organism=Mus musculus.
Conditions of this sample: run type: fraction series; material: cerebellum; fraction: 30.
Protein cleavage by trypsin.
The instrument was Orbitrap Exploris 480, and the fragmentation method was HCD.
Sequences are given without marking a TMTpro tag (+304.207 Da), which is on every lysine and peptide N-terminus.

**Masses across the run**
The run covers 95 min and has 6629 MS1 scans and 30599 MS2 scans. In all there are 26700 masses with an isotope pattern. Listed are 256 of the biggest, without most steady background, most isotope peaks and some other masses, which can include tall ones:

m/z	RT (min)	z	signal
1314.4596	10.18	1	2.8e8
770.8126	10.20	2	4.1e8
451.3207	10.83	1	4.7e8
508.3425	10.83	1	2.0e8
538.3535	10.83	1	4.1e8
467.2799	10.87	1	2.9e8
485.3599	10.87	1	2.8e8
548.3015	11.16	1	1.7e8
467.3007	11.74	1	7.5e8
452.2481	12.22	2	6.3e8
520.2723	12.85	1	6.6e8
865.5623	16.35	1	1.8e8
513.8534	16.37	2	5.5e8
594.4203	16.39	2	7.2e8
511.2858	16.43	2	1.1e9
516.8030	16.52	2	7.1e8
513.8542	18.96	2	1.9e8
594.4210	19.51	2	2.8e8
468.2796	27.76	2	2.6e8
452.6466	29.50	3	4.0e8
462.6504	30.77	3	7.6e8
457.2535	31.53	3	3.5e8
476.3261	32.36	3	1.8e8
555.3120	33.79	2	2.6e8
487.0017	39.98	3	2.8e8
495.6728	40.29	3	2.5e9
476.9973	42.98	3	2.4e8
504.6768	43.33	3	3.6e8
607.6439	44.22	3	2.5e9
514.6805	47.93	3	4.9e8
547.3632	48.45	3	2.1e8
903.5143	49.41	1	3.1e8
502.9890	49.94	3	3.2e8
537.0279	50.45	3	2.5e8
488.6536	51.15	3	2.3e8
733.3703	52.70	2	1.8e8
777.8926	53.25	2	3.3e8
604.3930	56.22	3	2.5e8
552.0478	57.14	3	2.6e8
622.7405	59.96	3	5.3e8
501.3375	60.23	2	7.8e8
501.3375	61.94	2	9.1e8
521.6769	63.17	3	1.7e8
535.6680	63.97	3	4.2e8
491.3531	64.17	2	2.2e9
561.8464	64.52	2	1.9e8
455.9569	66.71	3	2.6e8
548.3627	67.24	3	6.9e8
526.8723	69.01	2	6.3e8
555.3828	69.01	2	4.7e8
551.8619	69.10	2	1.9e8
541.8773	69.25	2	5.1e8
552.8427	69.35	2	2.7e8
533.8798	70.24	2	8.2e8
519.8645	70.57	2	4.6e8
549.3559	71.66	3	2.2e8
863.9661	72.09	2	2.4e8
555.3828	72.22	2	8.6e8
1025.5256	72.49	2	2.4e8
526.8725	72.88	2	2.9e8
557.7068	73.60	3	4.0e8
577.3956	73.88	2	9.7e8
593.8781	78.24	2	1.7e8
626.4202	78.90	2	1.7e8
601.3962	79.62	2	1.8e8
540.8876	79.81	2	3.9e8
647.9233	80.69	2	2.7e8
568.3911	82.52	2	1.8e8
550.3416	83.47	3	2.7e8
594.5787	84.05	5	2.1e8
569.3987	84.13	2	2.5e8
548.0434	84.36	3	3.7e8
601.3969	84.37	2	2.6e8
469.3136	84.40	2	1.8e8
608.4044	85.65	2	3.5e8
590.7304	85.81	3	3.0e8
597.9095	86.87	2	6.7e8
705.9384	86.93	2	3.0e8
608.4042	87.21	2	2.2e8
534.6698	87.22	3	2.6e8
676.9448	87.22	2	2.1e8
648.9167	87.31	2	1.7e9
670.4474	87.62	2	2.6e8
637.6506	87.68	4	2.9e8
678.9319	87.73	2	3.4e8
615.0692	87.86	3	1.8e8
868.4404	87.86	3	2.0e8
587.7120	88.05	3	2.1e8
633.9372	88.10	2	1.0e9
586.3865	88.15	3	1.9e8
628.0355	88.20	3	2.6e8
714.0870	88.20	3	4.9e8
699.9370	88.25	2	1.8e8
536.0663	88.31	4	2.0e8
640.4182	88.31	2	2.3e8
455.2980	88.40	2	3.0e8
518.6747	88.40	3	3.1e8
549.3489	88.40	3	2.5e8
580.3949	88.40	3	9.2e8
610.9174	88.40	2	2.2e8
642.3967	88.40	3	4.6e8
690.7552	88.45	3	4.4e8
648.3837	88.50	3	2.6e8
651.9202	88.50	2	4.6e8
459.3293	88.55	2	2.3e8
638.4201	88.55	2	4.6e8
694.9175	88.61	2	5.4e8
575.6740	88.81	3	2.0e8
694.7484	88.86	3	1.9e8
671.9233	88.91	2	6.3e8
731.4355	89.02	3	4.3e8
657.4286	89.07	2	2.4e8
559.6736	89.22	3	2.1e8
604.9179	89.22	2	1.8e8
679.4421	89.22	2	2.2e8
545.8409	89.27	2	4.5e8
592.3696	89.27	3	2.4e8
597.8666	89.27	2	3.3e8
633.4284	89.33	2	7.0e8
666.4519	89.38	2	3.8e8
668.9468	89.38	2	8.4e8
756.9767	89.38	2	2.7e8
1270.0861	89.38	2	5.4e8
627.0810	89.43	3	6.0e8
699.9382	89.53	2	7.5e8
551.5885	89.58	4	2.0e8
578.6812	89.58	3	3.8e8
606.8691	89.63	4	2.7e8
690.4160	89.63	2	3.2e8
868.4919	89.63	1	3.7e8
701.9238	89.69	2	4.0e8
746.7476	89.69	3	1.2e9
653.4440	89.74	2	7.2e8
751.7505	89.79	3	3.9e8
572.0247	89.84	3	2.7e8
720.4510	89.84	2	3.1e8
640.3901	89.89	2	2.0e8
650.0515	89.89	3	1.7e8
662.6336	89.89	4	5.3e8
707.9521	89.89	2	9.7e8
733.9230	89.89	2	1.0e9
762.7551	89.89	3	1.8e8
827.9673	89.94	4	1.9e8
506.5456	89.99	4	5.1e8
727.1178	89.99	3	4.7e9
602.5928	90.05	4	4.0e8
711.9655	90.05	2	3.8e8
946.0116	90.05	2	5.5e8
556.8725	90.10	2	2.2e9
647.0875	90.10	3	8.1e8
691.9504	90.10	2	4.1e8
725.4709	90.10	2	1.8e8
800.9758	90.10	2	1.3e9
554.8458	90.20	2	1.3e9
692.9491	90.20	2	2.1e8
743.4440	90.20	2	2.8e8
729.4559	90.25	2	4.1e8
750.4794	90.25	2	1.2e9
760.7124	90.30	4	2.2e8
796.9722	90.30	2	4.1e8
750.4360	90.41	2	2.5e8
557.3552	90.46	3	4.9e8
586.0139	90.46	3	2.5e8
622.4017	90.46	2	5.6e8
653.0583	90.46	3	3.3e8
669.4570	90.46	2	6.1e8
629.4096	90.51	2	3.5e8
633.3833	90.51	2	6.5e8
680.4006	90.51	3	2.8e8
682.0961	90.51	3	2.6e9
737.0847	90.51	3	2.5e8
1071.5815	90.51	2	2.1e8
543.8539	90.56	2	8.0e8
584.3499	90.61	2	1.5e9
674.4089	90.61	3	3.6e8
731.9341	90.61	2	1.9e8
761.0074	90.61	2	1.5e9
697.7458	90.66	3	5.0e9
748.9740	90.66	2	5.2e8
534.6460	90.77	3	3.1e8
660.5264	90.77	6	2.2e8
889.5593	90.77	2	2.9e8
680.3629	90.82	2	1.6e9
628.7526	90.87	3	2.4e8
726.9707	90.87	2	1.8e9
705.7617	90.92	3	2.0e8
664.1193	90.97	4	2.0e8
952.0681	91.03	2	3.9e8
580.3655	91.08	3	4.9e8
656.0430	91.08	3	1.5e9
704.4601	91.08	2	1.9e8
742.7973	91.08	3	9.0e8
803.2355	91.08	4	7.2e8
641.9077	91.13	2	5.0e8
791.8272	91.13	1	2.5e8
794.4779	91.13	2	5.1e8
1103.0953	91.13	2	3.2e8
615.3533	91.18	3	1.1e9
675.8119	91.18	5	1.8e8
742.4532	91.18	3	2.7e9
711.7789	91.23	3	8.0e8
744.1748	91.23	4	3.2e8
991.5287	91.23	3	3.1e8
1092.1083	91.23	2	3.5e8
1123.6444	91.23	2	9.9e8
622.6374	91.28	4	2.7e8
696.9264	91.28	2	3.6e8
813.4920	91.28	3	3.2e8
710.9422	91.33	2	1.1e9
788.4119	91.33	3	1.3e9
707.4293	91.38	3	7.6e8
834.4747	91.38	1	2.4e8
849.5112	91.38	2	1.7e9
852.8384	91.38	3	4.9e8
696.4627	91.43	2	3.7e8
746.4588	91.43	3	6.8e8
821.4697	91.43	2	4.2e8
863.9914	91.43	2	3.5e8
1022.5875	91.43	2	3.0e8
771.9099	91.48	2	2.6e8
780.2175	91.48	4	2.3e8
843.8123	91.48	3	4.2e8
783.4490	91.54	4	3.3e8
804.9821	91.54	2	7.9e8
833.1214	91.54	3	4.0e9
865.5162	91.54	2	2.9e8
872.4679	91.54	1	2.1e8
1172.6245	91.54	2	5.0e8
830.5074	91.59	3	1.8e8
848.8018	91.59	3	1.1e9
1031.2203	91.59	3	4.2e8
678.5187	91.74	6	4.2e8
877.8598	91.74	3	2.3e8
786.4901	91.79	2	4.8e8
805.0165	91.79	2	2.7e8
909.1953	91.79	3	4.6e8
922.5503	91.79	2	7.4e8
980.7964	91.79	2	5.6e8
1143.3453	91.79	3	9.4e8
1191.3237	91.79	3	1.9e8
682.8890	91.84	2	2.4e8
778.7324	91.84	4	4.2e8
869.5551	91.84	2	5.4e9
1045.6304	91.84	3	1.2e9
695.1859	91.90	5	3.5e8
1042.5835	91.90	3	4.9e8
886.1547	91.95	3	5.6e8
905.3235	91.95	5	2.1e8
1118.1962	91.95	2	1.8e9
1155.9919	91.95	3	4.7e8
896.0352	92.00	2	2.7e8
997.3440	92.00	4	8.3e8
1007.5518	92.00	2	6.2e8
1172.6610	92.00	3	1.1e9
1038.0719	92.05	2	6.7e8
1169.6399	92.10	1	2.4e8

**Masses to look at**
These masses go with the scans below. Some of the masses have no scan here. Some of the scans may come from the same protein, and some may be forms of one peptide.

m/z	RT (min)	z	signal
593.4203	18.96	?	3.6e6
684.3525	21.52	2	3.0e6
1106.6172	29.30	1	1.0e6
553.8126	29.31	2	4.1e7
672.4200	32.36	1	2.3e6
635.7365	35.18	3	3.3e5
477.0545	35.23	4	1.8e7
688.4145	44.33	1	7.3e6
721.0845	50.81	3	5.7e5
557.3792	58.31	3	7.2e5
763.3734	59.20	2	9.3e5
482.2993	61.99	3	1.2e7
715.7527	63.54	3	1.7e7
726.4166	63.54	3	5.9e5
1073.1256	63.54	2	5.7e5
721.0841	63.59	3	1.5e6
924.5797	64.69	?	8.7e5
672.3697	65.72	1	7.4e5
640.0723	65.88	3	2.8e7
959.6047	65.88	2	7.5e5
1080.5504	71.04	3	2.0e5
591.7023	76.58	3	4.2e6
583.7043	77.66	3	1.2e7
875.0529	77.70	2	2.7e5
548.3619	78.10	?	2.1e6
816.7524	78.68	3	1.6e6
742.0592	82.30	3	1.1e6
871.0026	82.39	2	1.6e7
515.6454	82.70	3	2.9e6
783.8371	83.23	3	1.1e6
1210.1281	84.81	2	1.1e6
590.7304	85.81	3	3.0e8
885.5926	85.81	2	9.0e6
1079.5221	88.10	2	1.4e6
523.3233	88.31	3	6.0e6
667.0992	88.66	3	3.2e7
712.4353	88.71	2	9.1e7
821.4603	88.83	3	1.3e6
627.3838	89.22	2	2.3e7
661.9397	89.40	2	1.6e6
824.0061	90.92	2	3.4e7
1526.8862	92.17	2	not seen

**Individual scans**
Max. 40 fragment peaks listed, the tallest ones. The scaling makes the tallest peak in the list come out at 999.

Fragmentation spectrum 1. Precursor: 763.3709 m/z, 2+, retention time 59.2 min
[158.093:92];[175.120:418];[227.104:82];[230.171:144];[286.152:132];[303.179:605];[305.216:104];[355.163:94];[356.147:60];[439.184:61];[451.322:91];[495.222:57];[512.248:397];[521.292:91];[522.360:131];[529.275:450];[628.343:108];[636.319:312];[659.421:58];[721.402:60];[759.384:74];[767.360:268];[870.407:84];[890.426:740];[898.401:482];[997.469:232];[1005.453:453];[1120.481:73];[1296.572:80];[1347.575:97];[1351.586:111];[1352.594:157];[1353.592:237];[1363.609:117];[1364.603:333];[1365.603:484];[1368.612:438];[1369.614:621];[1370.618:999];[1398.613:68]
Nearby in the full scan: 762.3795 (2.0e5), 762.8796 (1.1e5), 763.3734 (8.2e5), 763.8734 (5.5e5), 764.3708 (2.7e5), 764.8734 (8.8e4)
Putative IDs:
* TDDMMVPEQR	0.99
Protein: AT-rich interactive domain-containing protein 1B (Arid1b, E9Q4N7)
Assignments:
158.093: y1-NH3
175.120: y1
227.104: internal-PE
286.152: y2-NH3
303.179: y2
305.216: cleaved tag
355.163: internal-PEQ
512.248: y4-NH3
521.292: b2
529.275: y4
628.343: y5
636.319: b3
759.384: y6
767.360: b4
870.407: a5
890.426: y7
898.401: b5
997.469: b6
1005.453: y8
1120.481: y9

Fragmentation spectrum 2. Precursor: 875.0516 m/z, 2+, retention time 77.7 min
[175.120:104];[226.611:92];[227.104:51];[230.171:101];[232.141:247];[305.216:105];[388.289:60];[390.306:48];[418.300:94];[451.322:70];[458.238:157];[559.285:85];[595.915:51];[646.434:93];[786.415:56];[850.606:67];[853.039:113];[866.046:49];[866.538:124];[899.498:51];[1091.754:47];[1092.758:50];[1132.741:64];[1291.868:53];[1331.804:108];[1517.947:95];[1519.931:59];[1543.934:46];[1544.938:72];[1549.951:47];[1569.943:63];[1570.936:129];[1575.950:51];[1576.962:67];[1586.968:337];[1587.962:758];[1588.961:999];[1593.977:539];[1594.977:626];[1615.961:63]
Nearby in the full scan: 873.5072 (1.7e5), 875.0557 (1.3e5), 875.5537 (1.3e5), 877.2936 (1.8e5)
Putative IDs:
* LKLQVTPEGR	0.99
Protein: 1-phosphatidylinositol 4,5-bisphosphate phosphodiesterase beta-1 (Plcb1, Q9Z1B3)
Assignments:
175.120: y1
232.141: y2
305.216: cleaved tag
390.306: a1
418.300: b1
458.238: y4
559.285: y5
595.915: b5 2+
646.434: b6 2+
786.415: y7
850.606: b2
866.046: p-H2O 2+
866.538: p-NH3 2+
899.498: y8
1091.754: b4
1092.758: b4 13C
1291.868: b6
1331.804: y9

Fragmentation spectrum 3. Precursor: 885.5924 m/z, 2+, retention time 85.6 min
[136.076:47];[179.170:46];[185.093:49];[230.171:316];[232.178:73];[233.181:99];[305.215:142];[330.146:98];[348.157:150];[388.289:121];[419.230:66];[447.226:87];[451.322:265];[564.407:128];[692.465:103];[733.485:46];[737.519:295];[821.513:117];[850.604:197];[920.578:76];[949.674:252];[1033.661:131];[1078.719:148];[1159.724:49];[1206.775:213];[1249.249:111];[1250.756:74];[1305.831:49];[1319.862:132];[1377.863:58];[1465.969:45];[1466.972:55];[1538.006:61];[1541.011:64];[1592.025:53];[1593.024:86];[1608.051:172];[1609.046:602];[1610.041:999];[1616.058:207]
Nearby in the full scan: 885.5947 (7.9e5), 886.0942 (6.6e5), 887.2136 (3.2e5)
Putative IDs:
* KLVEQLK	0.99
Protein: Guanine nucleotide-binding protein G(I)/G(S)/G(O) subunit gamma-2 (Gng2, P63213) (or a close relative)
Assignments:
305.215: cleaved tag
451.322: y1
564.407: y2
692.465: y3
737.519: b1
821.513: y4
850.604: b2
920.578: y5
949.674: b3
1033.661: y6
1078.719: b4
1206.775: b5
1319.862: b6

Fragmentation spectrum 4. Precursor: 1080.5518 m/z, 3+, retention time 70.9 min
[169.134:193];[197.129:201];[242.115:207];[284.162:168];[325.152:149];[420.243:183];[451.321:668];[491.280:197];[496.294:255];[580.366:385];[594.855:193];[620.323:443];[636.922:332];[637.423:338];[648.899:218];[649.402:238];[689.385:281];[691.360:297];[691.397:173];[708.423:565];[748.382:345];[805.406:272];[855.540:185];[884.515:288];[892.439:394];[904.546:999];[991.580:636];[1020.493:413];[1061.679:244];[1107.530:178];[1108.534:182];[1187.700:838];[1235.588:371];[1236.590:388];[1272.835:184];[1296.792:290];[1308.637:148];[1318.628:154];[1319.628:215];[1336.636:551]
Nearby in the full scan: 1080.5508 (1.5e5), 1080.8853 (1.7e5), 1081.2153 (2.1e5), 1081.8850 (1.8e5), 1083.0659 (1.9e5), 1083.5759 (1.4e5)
Putative IDs:
* DAEAGGSQSQTPGSTASSEPVSPVQEK	0.99
Protein: Rho GTPase-activating protein 32 (Arhgap32, Q811P8)
Assignments:
169.134: internal-PV-CO
197.129: internal-PV
242.115: internal-PGS
284.162: internal-PVS
420.243: b1
451.321: y1
491.280: b2
496.294: y6 2+
580.366: y2
620.323: b3
691.360: b4
691.397: y3-NH3
708.423: y3
748.382: b5
805.406: b6
892.439: b7
904.546: y5
991.580: y6
1020.493: b8
1107.530: b9
1108.534: b9 13C
1187.700: y8
1235.588: b10
1236.590: b10 13C
1308.637: a11
1318.628: b11-H2O
1319.628: b11-H2O 13C
1336.636: b11

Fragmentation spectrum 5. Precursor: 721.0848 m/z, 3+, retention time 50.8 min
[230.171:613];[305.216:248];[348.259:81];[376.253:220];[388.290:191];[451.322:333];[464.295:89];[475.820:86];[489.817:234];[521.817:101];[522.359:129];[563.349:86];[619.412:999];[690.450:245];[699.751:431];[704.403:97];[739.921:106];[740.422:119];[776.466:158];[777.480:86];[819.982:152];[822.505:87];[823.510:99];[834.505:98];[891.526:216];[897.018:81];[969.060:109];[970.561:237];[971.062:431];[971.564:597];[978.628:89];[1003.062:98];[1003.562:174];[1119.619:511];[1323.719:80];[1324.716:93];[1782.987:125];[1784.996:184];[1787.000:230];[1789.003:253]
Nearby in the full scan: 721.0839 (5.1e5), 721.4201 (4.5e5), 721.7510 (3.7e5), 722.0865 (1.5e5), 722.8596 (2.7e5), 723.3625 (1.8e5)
Putative IDs:
* AM(ox)SKPMGGSAPAK	0.99
Protein: Cytoskeleton-associated protein 5 (Ckap5, A2AGT5)
Assignments:
305.216: cleaved tag
348.259: a1
376.253: b1
451.322: y1
521.817: b4 2+
522.359: y2
619.412: y3
690.450: y4
699.751: p-CH4SO 3+
776.466: y10 2+
777.480: y5
819.982: y11 2+
834.505: y6
891.526: y7
978.628: b4-CH4SO
1119.619: y9

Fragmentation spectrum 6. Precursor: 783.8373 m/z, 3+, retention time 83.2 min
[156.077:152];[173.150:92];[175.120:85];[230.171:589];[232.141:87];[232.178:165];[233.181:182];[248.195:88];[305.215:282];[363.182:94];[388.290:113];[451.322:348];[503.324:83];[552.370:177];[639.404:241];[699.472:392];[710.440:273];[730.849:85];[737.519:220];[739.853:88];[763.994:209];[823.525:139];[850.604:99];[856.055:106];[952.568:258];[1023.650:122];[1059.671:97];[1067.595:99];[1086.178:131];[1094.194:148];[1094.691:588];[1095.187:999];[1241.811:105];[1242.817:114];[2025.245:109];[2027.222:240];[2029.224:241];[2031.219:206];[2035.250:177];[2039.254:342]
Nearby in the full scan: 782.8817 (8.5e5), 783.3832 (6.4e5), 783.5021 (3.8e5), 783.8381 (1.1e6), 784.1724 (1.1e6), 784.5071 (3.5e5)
Putative IDs:
* KLKDELASTK	0.99
Protein: B-cell receptor-associated protein 31 (Bcap31, Q61335)
Assignments:
305.215: cleaved tag
451.322: y1
552.370: y2
639.404: y3
699.472: b4 2+
710.440: y4
737.519: b1
763.994: b5 2+
823.525: y5
850.604: b2
856.055: b7 2+
952.568: y6
1067.595: y7

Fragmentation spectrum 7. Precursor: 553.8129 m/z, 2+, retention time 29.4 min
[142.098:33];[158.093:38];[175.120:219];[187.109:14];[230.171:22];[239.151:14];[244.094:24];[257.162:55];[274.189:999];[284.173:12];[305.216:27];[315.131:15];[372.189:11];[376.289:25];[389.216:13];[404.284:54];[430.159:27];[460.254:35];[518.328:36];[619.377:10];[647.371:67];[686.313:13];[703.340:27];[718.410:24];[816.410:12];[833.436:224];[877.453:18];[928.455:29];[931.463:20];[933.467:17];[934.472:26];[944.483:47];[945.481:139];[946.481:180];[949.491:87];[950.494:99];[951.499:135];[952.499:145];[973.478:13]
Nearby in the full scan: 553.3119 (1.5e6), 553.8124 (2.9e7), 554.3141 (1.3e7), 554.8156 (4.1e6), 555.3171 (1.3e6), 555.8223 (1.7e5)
Putative IDs:
* VNEADVR	0.99
Protein: Disks large homolog 1 (Dlg1, Q811D0)
Assignments:
158.093: y1-NH3
175.120: y1
244.094: internal-NE
257.162: y2-NH3
274.189: y2
305.216: cleaved tag
315.131: internal-NEA
372.189: y3-NH3
376.289: a1
389.216: y3
404.284: b1
430.159: internal-NEAD
460.254: y4
518.328: b2
619.377: a3
647.371: b3
686.313: y6-NH3
703.340: y6
718.410: b4
816.410: b5-NH3
833.436: b5

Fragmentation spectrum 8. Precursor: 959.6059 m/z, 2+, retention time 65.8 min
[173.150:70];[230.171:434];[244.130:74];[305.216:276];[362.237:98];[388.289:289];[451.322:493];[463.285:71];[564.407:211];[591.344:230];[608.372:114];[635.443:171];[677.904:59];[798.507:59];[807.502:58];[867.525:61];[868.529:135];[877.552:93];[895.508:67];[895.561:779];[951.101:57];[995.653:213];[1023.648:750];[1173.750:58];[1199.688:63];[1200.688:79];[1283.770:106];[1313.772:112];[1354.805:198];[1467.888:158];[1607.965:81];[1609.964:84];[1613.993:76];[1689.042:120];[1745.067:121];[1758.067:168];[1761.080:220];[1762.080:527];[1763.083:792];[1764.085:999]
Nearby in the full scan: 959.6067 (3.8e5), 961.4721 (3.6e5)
Putative IDs:
* GTQKPYALK	0.99
Protein: Calcium/calmodulin-dependent protein kinase type IV (Camk4, P08414)
Assignments:
305.216: cleaved tag
362.237: b1
451.322: y1
463.285: b2
564.407: y2
591.344: b3
635.443: y3
677.904: b7 2+
798.507: y4
895.561: y5
995.653: a4
1023.648: b4
1283.770: b6
1354.805: b7
1467.888: b8

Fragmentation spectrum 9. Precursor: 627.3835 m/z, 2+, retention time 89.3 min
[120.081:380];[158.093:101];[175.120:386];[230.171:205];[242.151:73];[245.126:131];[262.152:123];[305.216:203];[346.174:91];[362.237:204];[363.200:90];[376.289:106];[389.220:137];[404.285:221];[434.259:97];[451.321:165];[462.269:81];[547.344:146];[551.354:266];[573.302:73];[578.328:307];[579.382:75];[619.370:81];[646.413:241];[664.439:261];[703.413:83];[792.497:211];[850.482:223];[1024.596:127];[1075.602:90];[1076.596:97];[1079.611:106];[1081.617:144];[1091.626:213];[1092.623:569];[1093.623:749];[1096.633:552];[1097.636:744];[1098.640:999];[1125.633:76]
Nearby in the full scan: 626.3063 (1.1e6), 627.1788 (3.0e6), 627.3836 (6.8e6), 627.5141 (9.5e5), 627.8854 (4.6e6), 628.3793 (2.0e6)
Putative IDs:
* VFLQVTSR	0.99
Protein: Tubulin-specific chaperone C (Tbcc, Q8VCN9)
Assignments:
120.081: F immonium
158.093: y1-NH3
175.120: y1
245.126: y2-NH3
262.152: y2
305.216: cleaved tag
346.174: y3-NH3
363.200: y3
376.289: a1
389.220: internal-FLQ
404.285: b1
462.269: y4
551.354: b2
573.302: y5-NH3
664.439: b3
703.413: y6
792.497: b4
850.482: y7

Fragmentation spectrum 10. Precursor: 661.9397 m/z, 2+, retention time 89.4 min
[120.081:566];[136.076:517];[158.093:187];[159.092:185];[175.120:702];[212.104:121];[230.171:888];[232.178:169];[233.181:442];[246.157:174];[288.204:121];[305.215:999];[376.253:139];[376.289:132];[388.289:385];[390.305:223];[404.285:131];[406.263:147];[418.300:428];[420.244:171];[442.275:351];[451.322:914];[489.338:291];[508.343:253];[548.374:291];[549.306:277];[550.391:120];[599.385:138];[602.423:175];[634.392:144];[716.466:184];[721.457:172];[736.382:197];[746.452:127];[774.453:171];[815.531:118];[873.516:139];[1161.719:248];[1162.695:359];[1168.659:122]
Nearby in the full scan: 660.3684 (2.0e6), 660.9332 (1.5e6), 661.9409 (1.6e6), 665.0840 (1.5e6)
Putative IDs:
* IIANVGK	0.95
Protein: Protein mono-ADP-ribosyltransferase PARP9 (Parp9, Q8CAS9)
Assignments:
305.215: cleaved tag
390.305: a1
418.300: b1
451.322: y1
508.343: y2
602.423: b3
716.466: b4
721.457: y4
815.531: b5

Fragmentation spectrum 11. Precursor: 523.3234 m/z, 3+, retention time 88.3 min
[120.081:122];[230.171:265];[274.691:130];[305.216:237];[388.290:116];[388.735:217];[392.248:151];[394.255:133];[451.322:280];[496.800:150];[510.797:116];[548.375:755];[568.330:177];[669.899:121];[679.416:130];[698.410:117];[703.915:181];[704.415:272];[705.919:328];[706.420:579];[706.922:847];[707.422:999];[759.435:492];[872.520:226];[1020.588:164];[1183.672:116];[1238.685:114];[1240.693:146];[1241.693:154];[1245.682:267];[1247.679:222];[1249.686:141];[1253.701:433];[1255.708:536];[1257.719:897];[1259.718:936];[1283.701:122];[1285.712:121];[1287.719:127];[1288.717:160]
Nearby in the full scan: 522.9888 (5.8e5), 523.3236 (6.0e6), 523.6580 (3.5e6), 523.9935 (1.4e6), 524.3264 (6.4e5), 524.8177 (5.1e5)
Putative IDs:
* SIRDLMPK	0.95
Protein: Dynamin-2 (Dnm2, P39054)
Assignments:
274.691: y2 2+
305.216: cleaved tag
388.735: b4 2+
392.248: b1
451.322: y1
510.797: b6 2+
548.375: y2
679.416: y3
759.435: b4-NH3
872.520: b5-NH3
1020.588: b6

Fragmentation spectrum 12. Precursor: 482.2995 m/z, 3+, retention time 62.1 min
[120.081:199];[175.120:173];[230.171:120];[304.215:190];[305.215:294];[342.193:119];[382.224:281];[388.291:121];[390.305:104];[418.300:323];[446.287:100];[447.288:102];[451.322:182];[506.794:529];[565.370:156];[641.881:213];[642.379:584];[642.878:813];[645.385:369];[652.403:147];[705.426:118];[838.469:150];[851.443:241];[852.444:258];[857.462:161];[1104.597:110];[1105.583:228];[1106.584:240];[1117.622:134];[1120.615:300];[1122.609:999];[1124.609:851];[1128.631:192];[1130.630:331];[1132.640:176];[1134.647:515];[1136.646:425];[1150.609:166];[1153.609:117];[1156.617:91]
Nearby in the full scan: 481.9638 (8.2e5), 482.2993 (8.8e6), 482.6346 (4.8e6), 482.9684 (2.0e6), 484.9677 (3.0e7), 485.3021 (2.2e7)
Putative IDs:
* LFSADRK	0.90
Protein: 1-phosphatidylinositol 4,5-bisphosphate phosphodiesterase beta-1 (Plcb1, Q9Z1B3)
Assignments:
120.081: F immonium
304.215: y2 2+
305.215: cleaved tag
390.305: a1
418.300: b1
451.322: y1
565.370: b2
652.403: b3
705.426: b4-H2O
838.469: b5

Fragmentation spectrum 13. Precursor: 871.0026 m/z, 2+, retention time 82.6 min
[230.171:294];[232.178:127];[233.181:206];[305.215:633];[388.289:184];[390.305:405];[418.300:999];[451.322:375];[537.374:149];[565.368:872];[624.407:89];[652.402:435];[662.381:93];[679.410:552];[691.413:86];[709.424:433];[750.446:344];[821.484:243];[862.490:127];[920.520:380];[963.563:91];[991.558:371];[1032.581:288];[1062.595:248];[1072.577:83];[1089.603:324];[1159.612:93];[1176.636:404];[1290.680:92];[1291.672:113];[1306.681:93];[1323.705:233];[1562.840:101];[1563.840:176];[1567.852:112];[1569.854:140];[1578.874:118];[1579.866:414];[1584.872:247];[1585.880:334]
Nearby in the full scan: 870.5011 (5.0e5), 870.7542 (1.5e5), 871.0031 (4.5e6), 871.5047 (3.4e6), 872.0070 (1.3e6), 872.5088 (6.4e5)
Putative IDs:
* LFSGPNAANNK	0.99
Protein: Spermatid perinuclear RNA-binding protein (Strbp, Q91WM1)
Assignments:
305.215: cleaved tag
390.305: a1
418.300: b1
451.322: y1
537.374: a2
565.368: b2
624.407: a3
652.402: b3
662.381: y3-NH3
679.410: y3
691.413: b4-H2O
709.424: b4
750.446: y4
821.484: y5
862.490: p-NH3 2+
920.520: b6
963.563: a7
991.558: b7
1032.581: y7
1062.595: b8
1072.577: y8-NH3
1089.603: y8
1159.612: b9-NH3
1176.636: b9
1290.680: b10
1306.681: y10-NH3
1323.705: y10

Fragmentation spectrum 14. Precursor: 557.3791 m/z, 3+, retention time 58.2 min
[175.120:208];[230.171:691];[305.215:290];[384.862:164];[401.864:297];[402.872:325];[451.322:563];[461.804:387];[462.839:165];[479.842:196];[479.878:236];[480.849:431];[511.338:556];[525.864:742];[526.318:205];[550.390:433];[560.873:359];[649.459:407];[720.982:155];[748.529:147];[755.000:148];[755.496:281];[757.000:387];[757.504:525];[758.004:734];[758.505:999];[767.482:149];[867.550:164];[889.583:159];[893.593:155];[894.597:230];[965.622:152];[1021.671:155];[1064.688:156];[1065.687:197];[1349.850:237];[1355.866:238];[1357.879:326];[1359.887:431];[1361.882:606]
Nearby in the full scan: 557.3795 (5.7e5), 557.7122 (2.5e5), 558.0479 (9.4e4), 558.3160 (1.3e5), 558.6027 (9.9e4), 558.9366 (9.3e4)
Putative IDs:
* NKAVVVK	0.98
Protein: Phosphatidylinositol 3,4,5-trisphosphate-dependent Rac exchanger 1 protein (Prex1, Q69ZK0)
Assignments:
305.215: cleaved tag
451.322: y1
461.804: b3 2+
511.338: b4 2+
550.390: y2
560.873: b5 2+
649.459: y3
748.529: y4
1021.671: b4

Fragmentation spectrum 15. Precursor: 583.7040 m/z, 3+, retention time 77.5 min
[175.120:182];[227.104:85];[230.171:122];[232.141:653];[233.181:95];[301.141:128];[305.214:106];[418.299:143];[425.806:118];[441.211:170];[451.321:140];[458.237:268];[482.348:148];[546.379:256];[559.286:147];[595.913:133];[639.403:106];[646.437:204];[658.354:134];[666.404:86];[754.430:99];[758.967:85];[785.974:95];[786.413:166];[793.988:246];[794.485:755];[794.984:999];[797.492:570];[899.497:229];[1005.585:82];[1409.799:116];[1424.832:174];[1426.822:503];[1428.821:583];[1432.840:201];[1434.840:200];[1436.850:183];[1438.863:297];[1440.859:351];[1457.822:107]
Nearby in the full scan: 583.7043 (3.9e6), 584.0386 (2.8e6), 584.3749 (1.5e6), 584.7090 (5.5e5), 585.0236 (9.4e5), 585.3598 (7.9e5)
The same neutral mass as scan 2, at another charge and at about the same time. The peaks in common include that scan's b5 2+, b6 2+, y1, y2, y4, y5, y7 and y8.
Putative IDs:
* LKLQVTPEGR	0.99
Protein: 1-phosphatidylinositol 4,5-bisphosphate phosphodiesterase beta-1 (Plcb1, Q9Z1B3)
Assignments:
175.120: y1
232.141: y2
305.214: cleaved tag
418.299: b1
425.806: b2 2+
441.211: y4-NH3
458.237: y4
482.348: b3 2+
546.379: b4 2+
559.286: y5
595.913: b5 2+
646.437: b6 2+
658.354: y6
666.404: y9 2+
786.413: y7
899.497: y8

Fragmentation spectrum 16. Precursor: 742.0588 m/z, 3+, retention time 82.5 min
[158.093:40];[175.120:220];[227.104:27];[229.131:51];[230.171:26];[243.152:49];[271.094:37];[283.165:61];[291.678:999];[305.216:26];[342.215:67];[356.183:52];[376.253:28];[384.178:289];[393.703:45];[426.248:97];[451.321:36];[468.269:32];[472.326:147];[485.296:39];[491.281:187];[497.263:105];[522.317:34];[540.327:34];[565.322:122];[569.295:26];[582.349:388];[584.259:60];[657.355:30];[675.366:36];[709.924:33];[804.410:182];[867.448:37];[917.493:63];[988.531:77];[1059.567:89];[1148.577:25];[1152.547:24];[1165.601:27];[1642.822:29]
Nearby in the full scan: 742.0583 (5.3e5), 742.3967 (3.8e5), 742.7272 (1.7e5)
Putative IDs:
* ADPSELAAPELEDPPRGR	0.99
Protein: Calcium uptake protein 3, mitochondrial (Micu3, Q9CTY5)
Assignments:
158.093: y1-NH3
175.120: y1
227.104: internal-PE
243.152: y4 2+
283.165: y5-NH3 2+
291.678: y5 2+
305.216: cleaved tag
376.253: b1
468.269: y4-NH3
485.296: y4
491.281: b2
565.322: y5-NH3
569.295: internal-PSELAA
582.349: y5
584.259: internal-PELED
657.355: b4-H2O
675.366: b4
804.410: b5
867.448: y16 2+
917.493: b6
988.531: b7
1059.567: b8
1148.577: y10-NH3
1165.601: y10
1642.822: b13

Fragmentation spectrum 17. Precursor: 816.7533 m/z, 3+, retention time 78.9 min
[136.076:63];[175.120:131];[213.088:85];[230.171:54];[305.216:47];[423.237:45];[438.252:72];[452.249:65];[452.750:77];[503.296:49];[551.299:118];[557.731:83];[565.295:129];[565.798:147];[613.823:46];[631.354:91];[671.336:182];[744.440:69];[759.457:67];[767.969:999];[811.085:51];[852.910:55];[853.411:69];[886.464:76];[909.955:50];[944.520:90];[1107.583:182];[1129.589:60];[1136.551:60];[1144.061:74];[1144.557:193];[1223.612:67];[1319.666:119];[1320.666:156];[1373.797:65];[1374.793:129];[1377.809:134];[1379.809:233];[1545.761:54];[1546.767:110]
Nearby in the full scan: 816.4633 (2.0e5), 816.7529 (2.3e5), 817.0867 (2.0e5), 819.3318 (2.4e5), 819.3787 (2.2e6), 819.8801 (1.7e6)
Putative IDs:
* RPSEEPEPDYEAIQTLNR	0.99
Protein: Phosphoprotein associated with glycosphingolipid-enriched microdomains 1 (Pag1, Q3U1F9)
Assignments:
136.076: Y immonium
175.120: y1
305.216: cleaved tag
452.249: b5 2+
503.296: y4
565.295: b7 2+
565.798: b7 2+ 13C
613.823: b8 2+
631.354: y5
671.336: b9 2+
744.440: y6
852.910: b12 2+
853.411: b12 2+ 13C
886.464: b5-NH3
944.520: y8
1107.583: y9
1129.589: b7
1319.666: y11
1320.666: y11 13C
1545.761: y13

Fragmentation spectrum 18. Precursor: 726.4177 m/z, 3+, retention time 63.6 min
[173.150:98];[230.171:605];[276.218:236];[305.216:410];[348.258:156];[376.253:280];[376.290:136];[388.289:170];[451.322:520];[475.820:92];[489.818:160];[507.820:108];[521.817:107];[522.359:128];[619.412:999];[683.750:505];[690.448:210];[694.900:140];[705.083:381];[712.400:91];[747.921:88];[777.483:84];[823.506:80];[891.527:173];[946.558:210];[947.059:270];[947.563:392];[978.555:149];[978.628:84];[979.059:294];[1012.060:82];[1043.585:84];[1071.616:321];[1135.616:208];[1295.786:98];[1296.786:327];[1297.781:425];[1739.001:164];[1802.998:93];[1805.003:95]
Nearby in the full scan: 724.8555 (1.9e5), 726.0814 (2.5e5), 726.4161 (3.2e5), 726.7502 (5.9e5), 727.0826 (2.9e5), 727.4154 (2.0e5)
Compared with scan 5, the neutral mass is about 16.00 Da heavier. Shared peaks include that scan's b1, b4 2+, y1, y2, y3, y4, y5 and y7. Moved by the same mass: that scan's y9 to 1135.616.
Putative IDs:
* AM(ox)SKPM(ox)GGSAPAK	0.99
Protein: Cytoskeleton-associated protein 5 (Ckap5, A2AGT5)
Assignments:
305.216: cleaved tag
348.258: a1
376.253: b1
451.322: y1
521.817: b4 2+
522.359: y2
619.412: y3
690.448: y4
705.083: p-CH4SO 3+
777.483: y5
891.527: y7
978.628: b4-CH4SO
1071.616: y9-CH4SO
1135.616: y9

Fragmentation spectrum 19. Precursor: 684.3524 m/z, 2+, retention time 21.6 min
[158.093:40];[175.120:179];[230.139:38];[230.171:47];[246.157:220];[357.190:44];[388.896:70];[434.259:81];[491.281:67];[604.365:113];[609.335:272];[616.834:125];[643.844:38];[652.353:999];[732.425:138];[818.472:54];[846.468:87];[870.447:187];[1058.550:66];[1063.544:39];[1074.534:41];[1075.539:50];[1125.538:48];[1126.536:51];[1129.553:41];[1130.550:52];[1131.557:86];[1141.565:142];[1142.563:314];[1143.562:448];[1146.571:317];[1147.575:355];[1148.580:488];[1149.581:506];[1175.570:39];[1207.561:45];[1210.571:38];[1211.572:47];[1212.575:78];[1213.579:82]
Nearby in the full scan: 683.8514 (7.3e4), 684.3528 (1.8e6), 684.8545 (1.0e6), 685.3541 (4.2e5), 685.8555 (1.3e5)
Putative IDs:
* EGLQNM(ox)EAR	0.99
Protein: Stress-induced-phosphoprotein 1 (Stip1, Q60864)
Assignments:
158.093: y1-NH3
175.120: y1
246.157: y2
357.190: y3-H2O
434.259: b1
491.281: b2
604.365: b3
652.353: p-CH4SO 2+
732.425: b4
818.472: a5
846.468: b5
870.447: y8-CH4SO
1058.550: b7-CH4SO
1175.570: b8-H2O

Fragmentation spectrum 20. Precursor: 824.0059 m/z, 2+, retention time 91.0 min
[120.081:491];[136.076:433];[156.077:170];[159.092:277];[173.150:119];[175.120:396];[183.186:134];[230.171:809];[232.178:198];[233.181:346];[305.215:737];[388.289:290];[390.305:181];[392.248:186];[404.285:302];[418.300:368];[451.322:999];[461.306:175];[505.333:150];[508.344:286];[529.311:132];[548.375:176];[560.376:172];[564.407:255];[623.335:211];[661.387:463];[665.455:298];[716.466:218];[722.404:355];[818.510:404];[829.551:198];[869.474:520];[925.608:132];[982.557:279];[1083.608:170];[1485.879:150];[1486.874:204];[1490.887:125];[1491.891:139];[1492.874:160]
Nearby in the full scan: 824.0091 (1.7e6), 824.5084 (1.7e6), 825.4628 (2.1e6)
Putative IDs:
* SSGSVFITLK	0.99
Protein: Signal recognition particle 14 kDa protein (Srp14, P16254)
Assignments:
120.081: F immonium
305.215: cleaved tag
392.248: b1
451.322: y1
564.407: y2
623.335: b4
665.455: y3
722.404: b5
869.474: b6
925.608: y5
982.557: b7
1083.608: b8

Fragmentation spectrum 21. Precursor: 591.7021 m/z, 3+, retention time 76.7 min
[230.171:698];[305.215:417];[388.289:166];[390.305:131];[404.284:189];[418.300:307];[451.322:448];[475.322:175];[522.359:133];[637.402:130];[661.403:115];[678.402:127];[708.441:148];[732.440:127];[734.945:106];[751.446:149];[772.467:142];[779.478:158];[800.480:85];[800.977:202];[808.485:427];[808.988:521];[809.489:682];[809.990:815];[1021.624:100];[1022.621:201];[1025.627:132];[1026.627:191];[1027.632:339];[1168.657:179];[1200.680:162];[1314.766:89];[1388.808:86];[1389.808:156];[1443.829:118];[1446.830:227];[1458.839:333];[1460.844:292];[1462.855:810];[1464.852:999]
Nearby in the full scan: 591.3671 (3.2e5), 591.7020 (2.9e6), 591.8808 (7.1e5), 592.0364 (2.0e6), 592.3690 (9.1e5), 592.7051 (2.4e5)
Putative IDs:
* IGDKNWK	0.85
Protein: Cytoskeleton-associated protein 5 (Ckap5, A2AGT5)
Assignments:
305.215: cleaved tag
390.305: a1
418.300: b1
451.322: y1
475.322: b2
637.402: y2
678.402: y6 2+
751.446: y3

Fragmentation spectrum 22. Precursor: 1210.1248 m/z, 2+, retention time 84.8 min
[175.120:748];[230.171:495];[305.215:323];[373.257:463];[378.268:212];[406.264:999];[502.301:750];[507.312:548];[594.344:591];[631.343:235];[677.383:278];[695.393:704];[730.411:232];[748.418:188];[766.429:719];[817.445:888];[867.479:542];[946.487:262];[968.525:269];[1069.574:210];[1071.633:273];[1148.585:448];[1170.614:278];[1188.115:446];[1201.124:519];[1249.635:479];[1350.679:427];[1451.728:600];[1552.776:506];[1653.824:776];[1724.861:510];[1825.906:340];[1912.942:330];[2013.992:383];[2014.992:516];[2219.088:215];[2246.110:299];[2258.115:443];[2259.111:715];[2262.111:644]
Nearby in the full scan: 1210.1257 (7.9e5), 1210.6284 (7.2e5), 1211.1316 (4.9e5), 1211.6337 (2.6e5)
Putative IDs:
* TTSTATTTTTTTESVEEVVR	0.99
Protein: Amyloid-beta precursor protein (App, P12023)
Assignments:
175.120: y1
305.215: cleaved tag
373.257: y3
378.268: a1
406.264: b1
502.301: y4
507.312: b2
594.344: b3
631.343: y5
677.383: b4-H2O
695.393: b4
730.411: y6
748.418: b5-H2O
766.429: b5
817.445: y7
867.479: b6
946.487: y8
968.525: b7
1069.574: b8
1148.585: y10
1170.614: b9
1201.124: p-H2O 2+
1249.635: y11
1350.679: y12
1451.728: y13
1552.776: y14
1653.824: y15
1724.861: y16
1825.906: y17
1912.942: y18
2013.992: y19
2014.992: y19 13C

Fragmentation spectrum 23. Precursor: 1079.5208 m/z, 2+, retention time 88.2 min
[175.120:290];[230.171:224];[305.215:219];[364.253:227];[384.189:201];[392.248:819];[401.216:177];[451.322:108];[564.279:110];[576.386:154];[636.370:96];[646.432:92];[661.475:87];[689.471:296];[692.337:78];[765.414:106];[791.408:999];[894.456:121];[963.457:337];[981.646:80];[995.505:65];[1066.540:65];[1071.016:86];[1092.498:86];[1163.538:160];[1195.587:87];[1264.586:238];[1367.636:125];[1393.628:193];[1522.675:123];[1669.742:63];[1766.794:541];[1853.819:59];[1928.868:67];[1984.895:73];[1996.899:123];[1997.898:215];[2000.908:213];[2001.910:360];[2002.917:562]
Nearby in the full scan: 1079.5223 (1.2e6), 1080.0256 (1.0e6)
Putative IDs:
* SPFEETAEGDVQYPER	0.99
Protein: Lysosomal-trafficking regulator (Lyst, P97412)
Assignments:
175.120: y1
305.215: cleaved tag
364.253: a1
384.189: y3-NH3
392.248: b1
401.216: y3
564.279: y4
636.370: b3
692.337: y5
765.414: b4
791.408: y6
894.456: b5
963.457: y8
995.505: b6
1066.540: b7
1071.016: p-NH3 2+
1092.498: y9
1163.538: y10
1195.587: b8
1264.586: y11
1367.636: b10
1393.628: y12
1522.675: y13
1669.742: y14
1766.794: y15

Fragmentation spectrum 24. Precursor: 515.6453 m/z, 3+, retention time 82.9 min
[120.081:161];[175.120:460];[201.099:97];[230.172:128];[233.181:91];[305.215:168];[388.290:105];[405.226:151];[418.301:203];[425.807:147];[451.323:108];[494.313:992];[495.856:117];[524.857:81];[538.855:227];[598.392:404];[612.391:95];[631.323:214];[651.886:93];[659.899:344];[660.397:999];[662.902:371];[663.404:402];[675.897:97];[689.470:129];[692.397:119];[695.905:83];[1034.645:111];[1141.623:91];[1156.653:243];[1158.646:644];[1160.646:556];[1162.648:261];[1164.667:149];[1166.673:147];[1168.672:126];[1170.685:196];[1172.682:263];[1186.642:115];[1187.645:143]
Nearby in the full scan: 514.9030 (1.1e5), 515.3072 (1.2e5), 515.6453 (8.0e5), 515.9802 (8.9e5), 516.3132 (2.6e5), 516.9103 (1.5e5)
Putative IDs:
* LKPEFM(ox)R	0.90
Protein: 1-phosphatidylinositol 4,5-bisphosphate phosphodiesterase beta-1 (Plcb1, Q9Z1B3) (or a close relative)
Assignments:
120.081: F immonium
175.120: y1
305.215: cleaved tag
405.226: y3-CH4SO
418.301: b1
425.807: b2 2+
494.313: p-CH4SO 3+
538.855: b4 2+
612.391: b5 2+
631.323: y5-CH4SO

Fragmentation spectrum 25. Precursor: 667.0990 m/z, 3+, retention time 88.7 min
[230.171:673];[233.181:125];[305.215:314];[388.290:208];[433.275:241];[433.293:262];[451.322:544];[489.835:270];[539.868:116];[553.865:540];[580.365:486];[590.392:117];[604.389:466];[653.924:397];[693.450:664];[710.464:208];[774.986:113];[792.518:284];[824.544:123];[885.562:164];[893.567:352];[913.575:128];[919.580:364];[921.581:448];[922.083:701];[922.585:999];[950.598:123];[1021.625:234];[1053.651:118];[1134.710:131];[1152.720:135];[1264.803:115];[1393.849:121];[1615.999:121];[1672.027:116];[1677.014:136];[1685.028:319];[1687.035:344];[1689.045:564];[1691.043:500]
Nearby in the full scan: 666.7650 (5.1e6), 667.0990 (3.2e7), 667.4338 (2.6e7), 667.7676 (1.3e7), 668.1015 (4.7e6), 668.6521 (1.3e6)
Putative IDs:
* QKLQTVLEK	0.99
Protein: Alpha-parvin (Parva, Q9EPC1)
Assignments:
305.215: cleaved tag
433.275: b1
433.293: b2 2+
451.322: y1
489.835: b3 2+
553.865: b4 2+
580.365: y2
604.389: b5 2+
653.924: b6 2+
693.450: y3
710.464: b7 2+
774.986: b8 2+
792.518: y4
893.567: y5
1021.625: y6
1134.710: y7

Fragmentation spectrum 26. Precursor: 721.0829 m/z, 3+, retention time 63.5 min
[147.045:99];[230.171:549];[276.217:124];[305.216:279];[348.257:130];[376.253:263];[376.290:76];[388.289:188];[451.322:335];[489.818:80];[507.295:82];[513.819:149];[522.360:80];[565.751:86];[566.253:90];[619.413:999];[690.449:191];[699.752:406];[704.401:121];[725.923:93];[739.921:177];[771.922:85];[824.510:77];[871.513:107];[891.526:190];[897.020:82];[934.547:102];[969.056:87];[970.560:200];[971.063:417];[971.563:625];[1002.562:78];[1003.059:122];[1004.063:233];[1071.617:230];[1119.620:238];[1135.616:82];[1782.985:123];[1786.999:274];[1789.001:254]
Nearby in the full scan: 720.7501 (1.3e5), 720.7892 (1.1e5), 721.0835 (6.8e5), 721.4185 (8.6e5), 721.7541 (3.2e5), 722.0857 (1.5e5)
The same precursor as scan 5, but 13 min later. A modification may sit on another residue here, which would move the fragments between the two sites. Shared peaks include that scan's b1, y1, y2, y3, y4 and y7.
Putative IDs:
* AMSKPM(ox)GGSAPAK	0.99
Protein: Cytoskeleton-associated protein 5 (Ckap5, A2AGT5)
Assignments:
305.216: cleaved tag
348.257: a1
376.253: b1
451.322: y1
507.295: b2
513.819: b4 2+
522.360: y2
619.413: y3
690.449: y4
699.752: p-CH4SO 3+
771.922: b10 2+
891.526: y7
1071.617: y9-CH4SO
1135.616: y9

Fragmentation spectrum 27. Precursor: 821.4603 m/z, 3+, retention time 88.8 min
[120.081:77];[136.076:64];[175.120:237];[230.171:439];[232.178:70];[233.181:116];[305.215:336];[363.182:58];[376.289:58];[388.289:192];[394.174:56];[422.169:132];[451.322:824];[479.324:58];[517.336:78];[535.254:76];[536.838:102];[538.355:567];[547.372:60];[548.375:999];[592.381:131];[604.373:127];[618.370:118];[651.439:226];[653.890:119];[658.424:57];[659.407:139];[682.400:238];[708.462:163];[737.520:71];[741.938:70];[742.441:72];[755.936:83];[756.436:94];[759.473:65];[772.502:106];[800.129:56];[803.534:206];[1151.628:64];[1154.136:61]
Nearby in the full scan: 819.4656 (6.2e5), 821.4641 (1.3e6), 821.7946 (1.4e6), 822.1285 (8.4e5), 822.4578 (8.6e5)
Putative IDs:
* KTFSYAGFEM(ox)QPK	0.99
Protein: T-complex protein 1 subunit eta (Cct7, P80313)
Assignments:
120.081: F immonium
136.076: Y immonium
305.215: cleaved tag
451.322: y1
536.838: b4 2+
548.375: y2
618.370: b5 2+
653.890: b6 2+
658.424: y3-H2O
659.407: y3-NH3
682.400: b7 2+
737.520: b1
755.936: b8 2+
756.436: b8 2+ 13C
759.473: y4-CH4SO
800.129: p-CH4SO 3+

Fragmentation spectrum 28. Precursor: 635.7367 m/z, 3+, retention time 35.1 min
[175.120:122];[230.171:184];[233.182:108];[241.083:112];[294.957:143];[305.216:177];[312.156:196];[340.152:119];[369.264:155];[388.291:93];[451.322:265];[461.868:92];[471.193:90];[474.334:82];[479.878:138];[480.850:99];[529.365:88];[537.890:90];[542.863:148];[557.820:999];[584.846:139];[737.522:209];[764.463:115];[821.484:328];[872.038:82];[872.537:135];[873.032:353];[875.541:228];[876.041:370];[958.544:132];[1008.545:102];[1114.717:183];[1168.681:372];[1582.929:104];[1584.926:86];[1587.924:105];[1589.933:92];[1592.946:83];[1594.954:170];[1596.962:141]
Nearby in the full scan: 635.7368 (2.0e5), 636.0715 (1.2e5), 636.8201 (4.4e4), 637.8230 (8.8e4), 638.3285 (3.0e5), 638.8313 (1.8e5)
Putative IDs:
* KPLHGGQQK	0.99
Protein: Interleukin enhancer-binding factor 3 (Ilf3, Q9Z1X4)
Assignments:
305.216: cleaved tag
369.264: b1 2+
451.322: y1
474.334: b3 2+
542.863: b4 2+
584.846: y8 2+
737.522: b1
764.463: y4
821.484: y5
958.544: y6
1168.681: y8

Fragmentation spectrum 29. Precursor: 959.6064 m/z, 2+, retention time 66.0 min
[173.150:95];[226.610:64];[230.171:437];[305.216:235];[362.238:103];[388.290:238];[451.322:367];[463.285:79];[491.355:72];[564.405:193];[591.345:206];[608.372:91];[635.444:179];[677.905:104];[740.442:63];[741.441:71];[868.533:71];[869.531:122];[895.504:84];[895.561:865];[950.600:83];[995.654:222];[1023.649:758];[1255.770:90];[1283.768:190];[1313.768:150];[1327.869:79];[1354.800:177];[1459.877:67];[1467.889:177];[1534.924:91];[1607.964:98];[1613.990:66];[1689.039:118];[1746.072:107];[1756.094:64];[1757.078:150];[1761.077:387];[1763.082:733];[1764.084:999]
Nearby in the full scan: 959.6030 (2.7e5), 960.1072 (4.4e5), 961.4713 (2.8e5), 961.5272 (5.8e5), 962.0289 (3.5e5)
Same precursor as scan 8 and at about the same time. Recurring here: scan 8's b6, b7, b7 2+, b8, y1, y2, y3 and y5.
Putative IDs:
* GTQKPYALK	0.99
Protein: Calcium/calmodulin-dependent protein kinase type IV (Camk4, P08414)
Assignments:
305.216: cleaved tag
362.238: b1
451.322: y1
463.285: b2
564.405: y2
591.345: b3
635.444: y3
677.905: b7 2+
895.561: y5
950.600: p-H2O 2+
995.654: a4
1023.649: b4
1255.770: a6
1283.768: b6
1327.869: y6
1354.800: b7
1467.889: b8

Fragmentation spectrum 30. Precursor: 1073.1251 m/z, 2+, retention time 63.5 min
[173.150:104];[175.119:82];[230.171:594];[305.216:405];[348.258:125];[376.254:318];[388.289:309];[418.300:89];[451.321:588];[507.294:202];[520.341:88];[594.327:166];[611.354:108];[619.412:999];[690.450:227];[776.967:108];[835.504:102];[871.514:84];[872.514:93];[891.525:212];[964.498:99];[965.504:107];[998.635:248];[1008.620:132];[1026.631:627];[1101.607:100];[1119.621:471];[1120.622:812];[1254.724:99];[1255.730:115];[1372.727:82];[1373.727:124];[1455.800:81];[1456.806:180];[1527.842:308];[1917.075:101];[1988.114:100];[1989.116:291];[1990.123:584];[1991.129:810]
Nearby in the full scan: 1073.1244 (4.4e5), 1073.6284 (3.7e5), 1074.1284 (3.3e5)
Relative to scan 26, the neutral mass is about 15.99 Da lighter. The peaks in common include scan 26's b1, b2, y1, y3, y4 and y7. Shifted by that mass: that scan's y9 to 1119.621.
Putative IDs:
* AMSKPMGGSAPAK	0.99
Protein: Cytoskeleton-associated protein 5 (Ckap5, A2AGT5)
Assignments:
305.216: cleaved tag
348.258: a1
376.254: b1
451.321: y1
507.294: b2
520.341: internal-SK
594.327: b3
619.412: y3
690.450: y4
891.525: y7
998.635: a4
1008.620: b4-H2O
1026.631: b4
1101.607: y9-H2O
1119.621: y9
1254.724: b6
1255.730: b6 13C
1455.800: b9

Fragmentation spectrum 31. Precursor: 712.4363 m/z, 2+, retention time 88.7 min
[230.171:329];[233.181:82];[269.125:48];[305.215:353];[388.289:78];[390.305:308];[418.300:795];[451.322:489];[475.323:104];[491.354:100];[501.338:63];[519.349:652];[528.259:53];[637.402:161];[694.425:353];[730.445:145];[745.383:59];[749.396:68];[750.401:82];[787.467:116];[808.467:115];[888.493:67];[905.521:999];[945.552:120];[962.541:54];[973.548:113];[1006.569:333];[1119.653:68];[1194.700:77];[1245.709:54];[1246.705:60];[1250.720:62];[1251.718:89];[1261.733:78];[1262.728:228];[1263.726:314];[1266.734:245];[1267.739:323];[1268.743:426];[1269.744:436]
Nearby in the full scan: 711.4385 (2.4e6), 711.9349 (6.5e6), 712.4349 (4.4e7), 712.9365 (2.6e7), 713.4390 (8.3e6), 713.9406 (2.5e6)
Putative IDs:
* LTPNGWK	0.99
Protein: 2,4-dienoyl-CoA reductase [(3E)-enoyl-CoA-producing], mitochondrial (Decr1, Q9CQ62)
Assignments:
269.125: internal-PNG
305.215: cleaved tag
390.305: a1
418.300: b1
451.322: y1
491.354: a2
501.338: b2-H2O
519.349: b2
637.402: y2
694.425: y3
730.445: b4
787.467: b5
808.467: y4
888.493: y5-NH3
905.521: y5
945.552: a6
973.548: b6
1006.569: y6

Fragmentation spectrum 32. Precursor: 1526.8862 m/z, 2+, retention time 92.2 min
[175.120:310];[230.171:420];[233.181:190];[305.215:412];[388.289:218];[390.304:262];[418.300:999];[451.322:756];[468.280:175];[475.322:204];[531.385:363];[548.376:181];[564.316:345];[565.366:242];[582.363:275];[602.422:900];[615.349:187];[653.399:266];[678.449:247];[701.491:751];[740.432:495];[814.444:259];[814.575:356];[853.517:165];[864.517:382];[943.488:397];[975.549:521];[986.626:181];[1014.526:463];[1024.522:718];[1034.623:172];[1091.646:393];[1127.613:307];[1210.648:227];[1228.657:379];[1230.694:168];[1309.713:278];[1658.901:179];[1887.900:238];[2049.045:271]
Putative IDs:
* LIAVIGDEDTVTGFLLGGIGELNK	0.99
Protein: V-type proton ATPase subunit F (Atp6v1f, Q9D1K2)
Assignments:
305.215: cleaved tag
390.304: a1
418.300: b1
451.322: y1
531.385: b2
565.366: y2
602.422: b3
678.449: y3
701.491: b4
814.575: b5
864.517: y5
986.626: b7
1034.623: y7
1091.646: y8
1230.694: b9
1309.713: y23-NH3 2+

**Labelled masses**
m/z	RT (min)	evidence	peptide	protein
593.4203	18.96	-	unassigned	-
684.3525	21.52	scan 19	EGLQNM(ox)EAR	Stip1
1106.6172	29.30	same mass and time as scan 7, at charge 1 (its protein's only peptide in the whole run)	VNEADVR	Dlg1 (rests on one peptide)
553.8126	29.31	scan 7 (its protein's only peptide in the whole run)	VNEADVR	Dlg1 (rests on one peptide)
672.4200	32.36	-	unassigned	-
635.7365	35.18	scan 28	KPLHGGQQK	Ilf3
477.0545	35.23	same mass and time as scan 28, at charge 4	KPLHGGQQK	Ilf3
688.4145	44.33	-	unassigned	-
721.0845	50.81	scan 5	AM(ox)SKPMGGSAPAK	Ckap5
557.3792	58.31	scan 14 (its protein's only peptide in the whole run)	NKAVVVK	Prex1 (rests on one peptide)
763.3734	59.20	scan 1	TDDMMVPEQR	Arid1b
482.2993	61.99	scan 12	LFSADRK	Plcb1
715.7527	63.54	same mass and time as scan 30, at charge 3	AMSKPMGGSAPAK	Ckap5
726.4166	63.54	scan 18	AM(ox)SKPM(ox)GGSAPAK	Ckap5
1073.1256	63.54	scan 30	AMSKPMGGSAPAK	Ckap5
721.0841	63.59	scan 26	AMSKPM(ox)GGSAPAK	Ckap5
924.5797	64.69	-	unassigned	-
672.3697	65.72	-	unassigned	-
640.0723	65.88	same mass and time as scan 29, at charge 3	GTQKPYALK	Camk4
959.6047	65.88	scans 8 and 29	GTQKPYALK	Camk4
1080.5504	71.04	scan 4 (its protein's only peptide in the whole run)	DAEAGGSQSQTPGSTASSEPVSPVQEK	Arhgap32 (rests on one peptide)
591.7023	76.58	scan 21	IGDKNWK	Ckap5
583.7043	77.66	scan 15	LKLQVTPEGR	Plcb1
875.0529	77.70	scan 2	LKLQVTPEGR	Plcb1
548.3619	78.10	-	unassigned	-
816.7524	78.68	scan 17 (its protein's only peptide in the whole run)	RPSEEPEPDYEAIQTLNR	Pag1 (rests on one peptide)
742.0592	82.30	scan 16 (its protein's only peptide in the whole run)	ADPSELAAPELEDPPRGR	Micu3 (rests on one peptide)
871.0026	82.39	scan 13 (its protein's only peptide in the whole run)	LFSGPNAANNK	Strbp (rests on one peptide)
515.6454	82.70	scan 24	LKPEFM(ox)R	Plcb1 (or a close relative)
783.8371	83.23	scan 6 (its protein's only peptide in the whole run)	KLKDELASTK	Bcap31 (rests on one peptide)
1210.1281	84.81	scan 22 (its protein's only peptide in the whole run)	TTSTATTTTTTTESVEEVVR	App (rests on one peptide)
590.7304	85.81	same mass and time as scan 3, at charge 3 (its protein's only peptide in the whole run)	KLVEQLK	Gng2 (or a close relative) (rests on one peptide)
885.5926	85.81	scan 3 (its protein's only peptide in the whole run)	KLVEQLK	Gng2 (or a close relative) (rests on one peptide)
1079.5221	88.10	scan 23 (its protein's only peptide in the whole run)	SPFEETAEGDVQYPER	Lyst (rests on one peptide)
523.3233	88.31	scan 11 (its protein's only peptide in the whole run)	SIRDLMPK	Dnm2 (rests on one peptide)
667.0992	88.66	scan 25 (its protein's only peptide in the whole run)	QKLQTVLEK	Parva (rests on one peptide)
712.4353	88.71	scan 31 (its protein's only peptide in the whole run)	LTPNGWK	Decr1 (rests on one peptide)
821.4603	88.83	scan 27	KTFSYAGFEM(ox)QPK	Cct7
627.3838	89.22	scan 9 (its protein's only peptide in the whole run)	VFLQVTSR	Tbcc (rests on one peptide)
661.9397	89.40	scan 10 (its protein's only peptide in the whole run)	IIANVGK	Parp9 (rests on one peptide)
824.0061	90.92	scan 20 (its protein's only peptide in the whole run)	SSGSVFITLK	Srp14 (rests on one peptide)
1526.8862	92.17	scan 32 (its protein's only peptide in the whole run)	LIAVIGDEDTVTGFLLGGIGELNK	Atp6v1f (rests on one peptide)

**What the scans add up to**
- Scans 2, 12, 15 and 24: 3 peptides of 1-phosphatidylinositol 4,5-bisphosphate phosphodiesterase beta-1 (Plcb1, Q9Z1B3). These scans cover residues 159-168, 177-183 and 650-656 of its 1216 residues. 1 of the peptides could also come from a close relative.
- Scans 5, 18, 21, 26 and 30: 2 peptides of Cytoskeleton-associated protein 5 (Ckap5, A2AGT5). These scans cover residues 869-875 and 1090-1102 of its 2032 residues.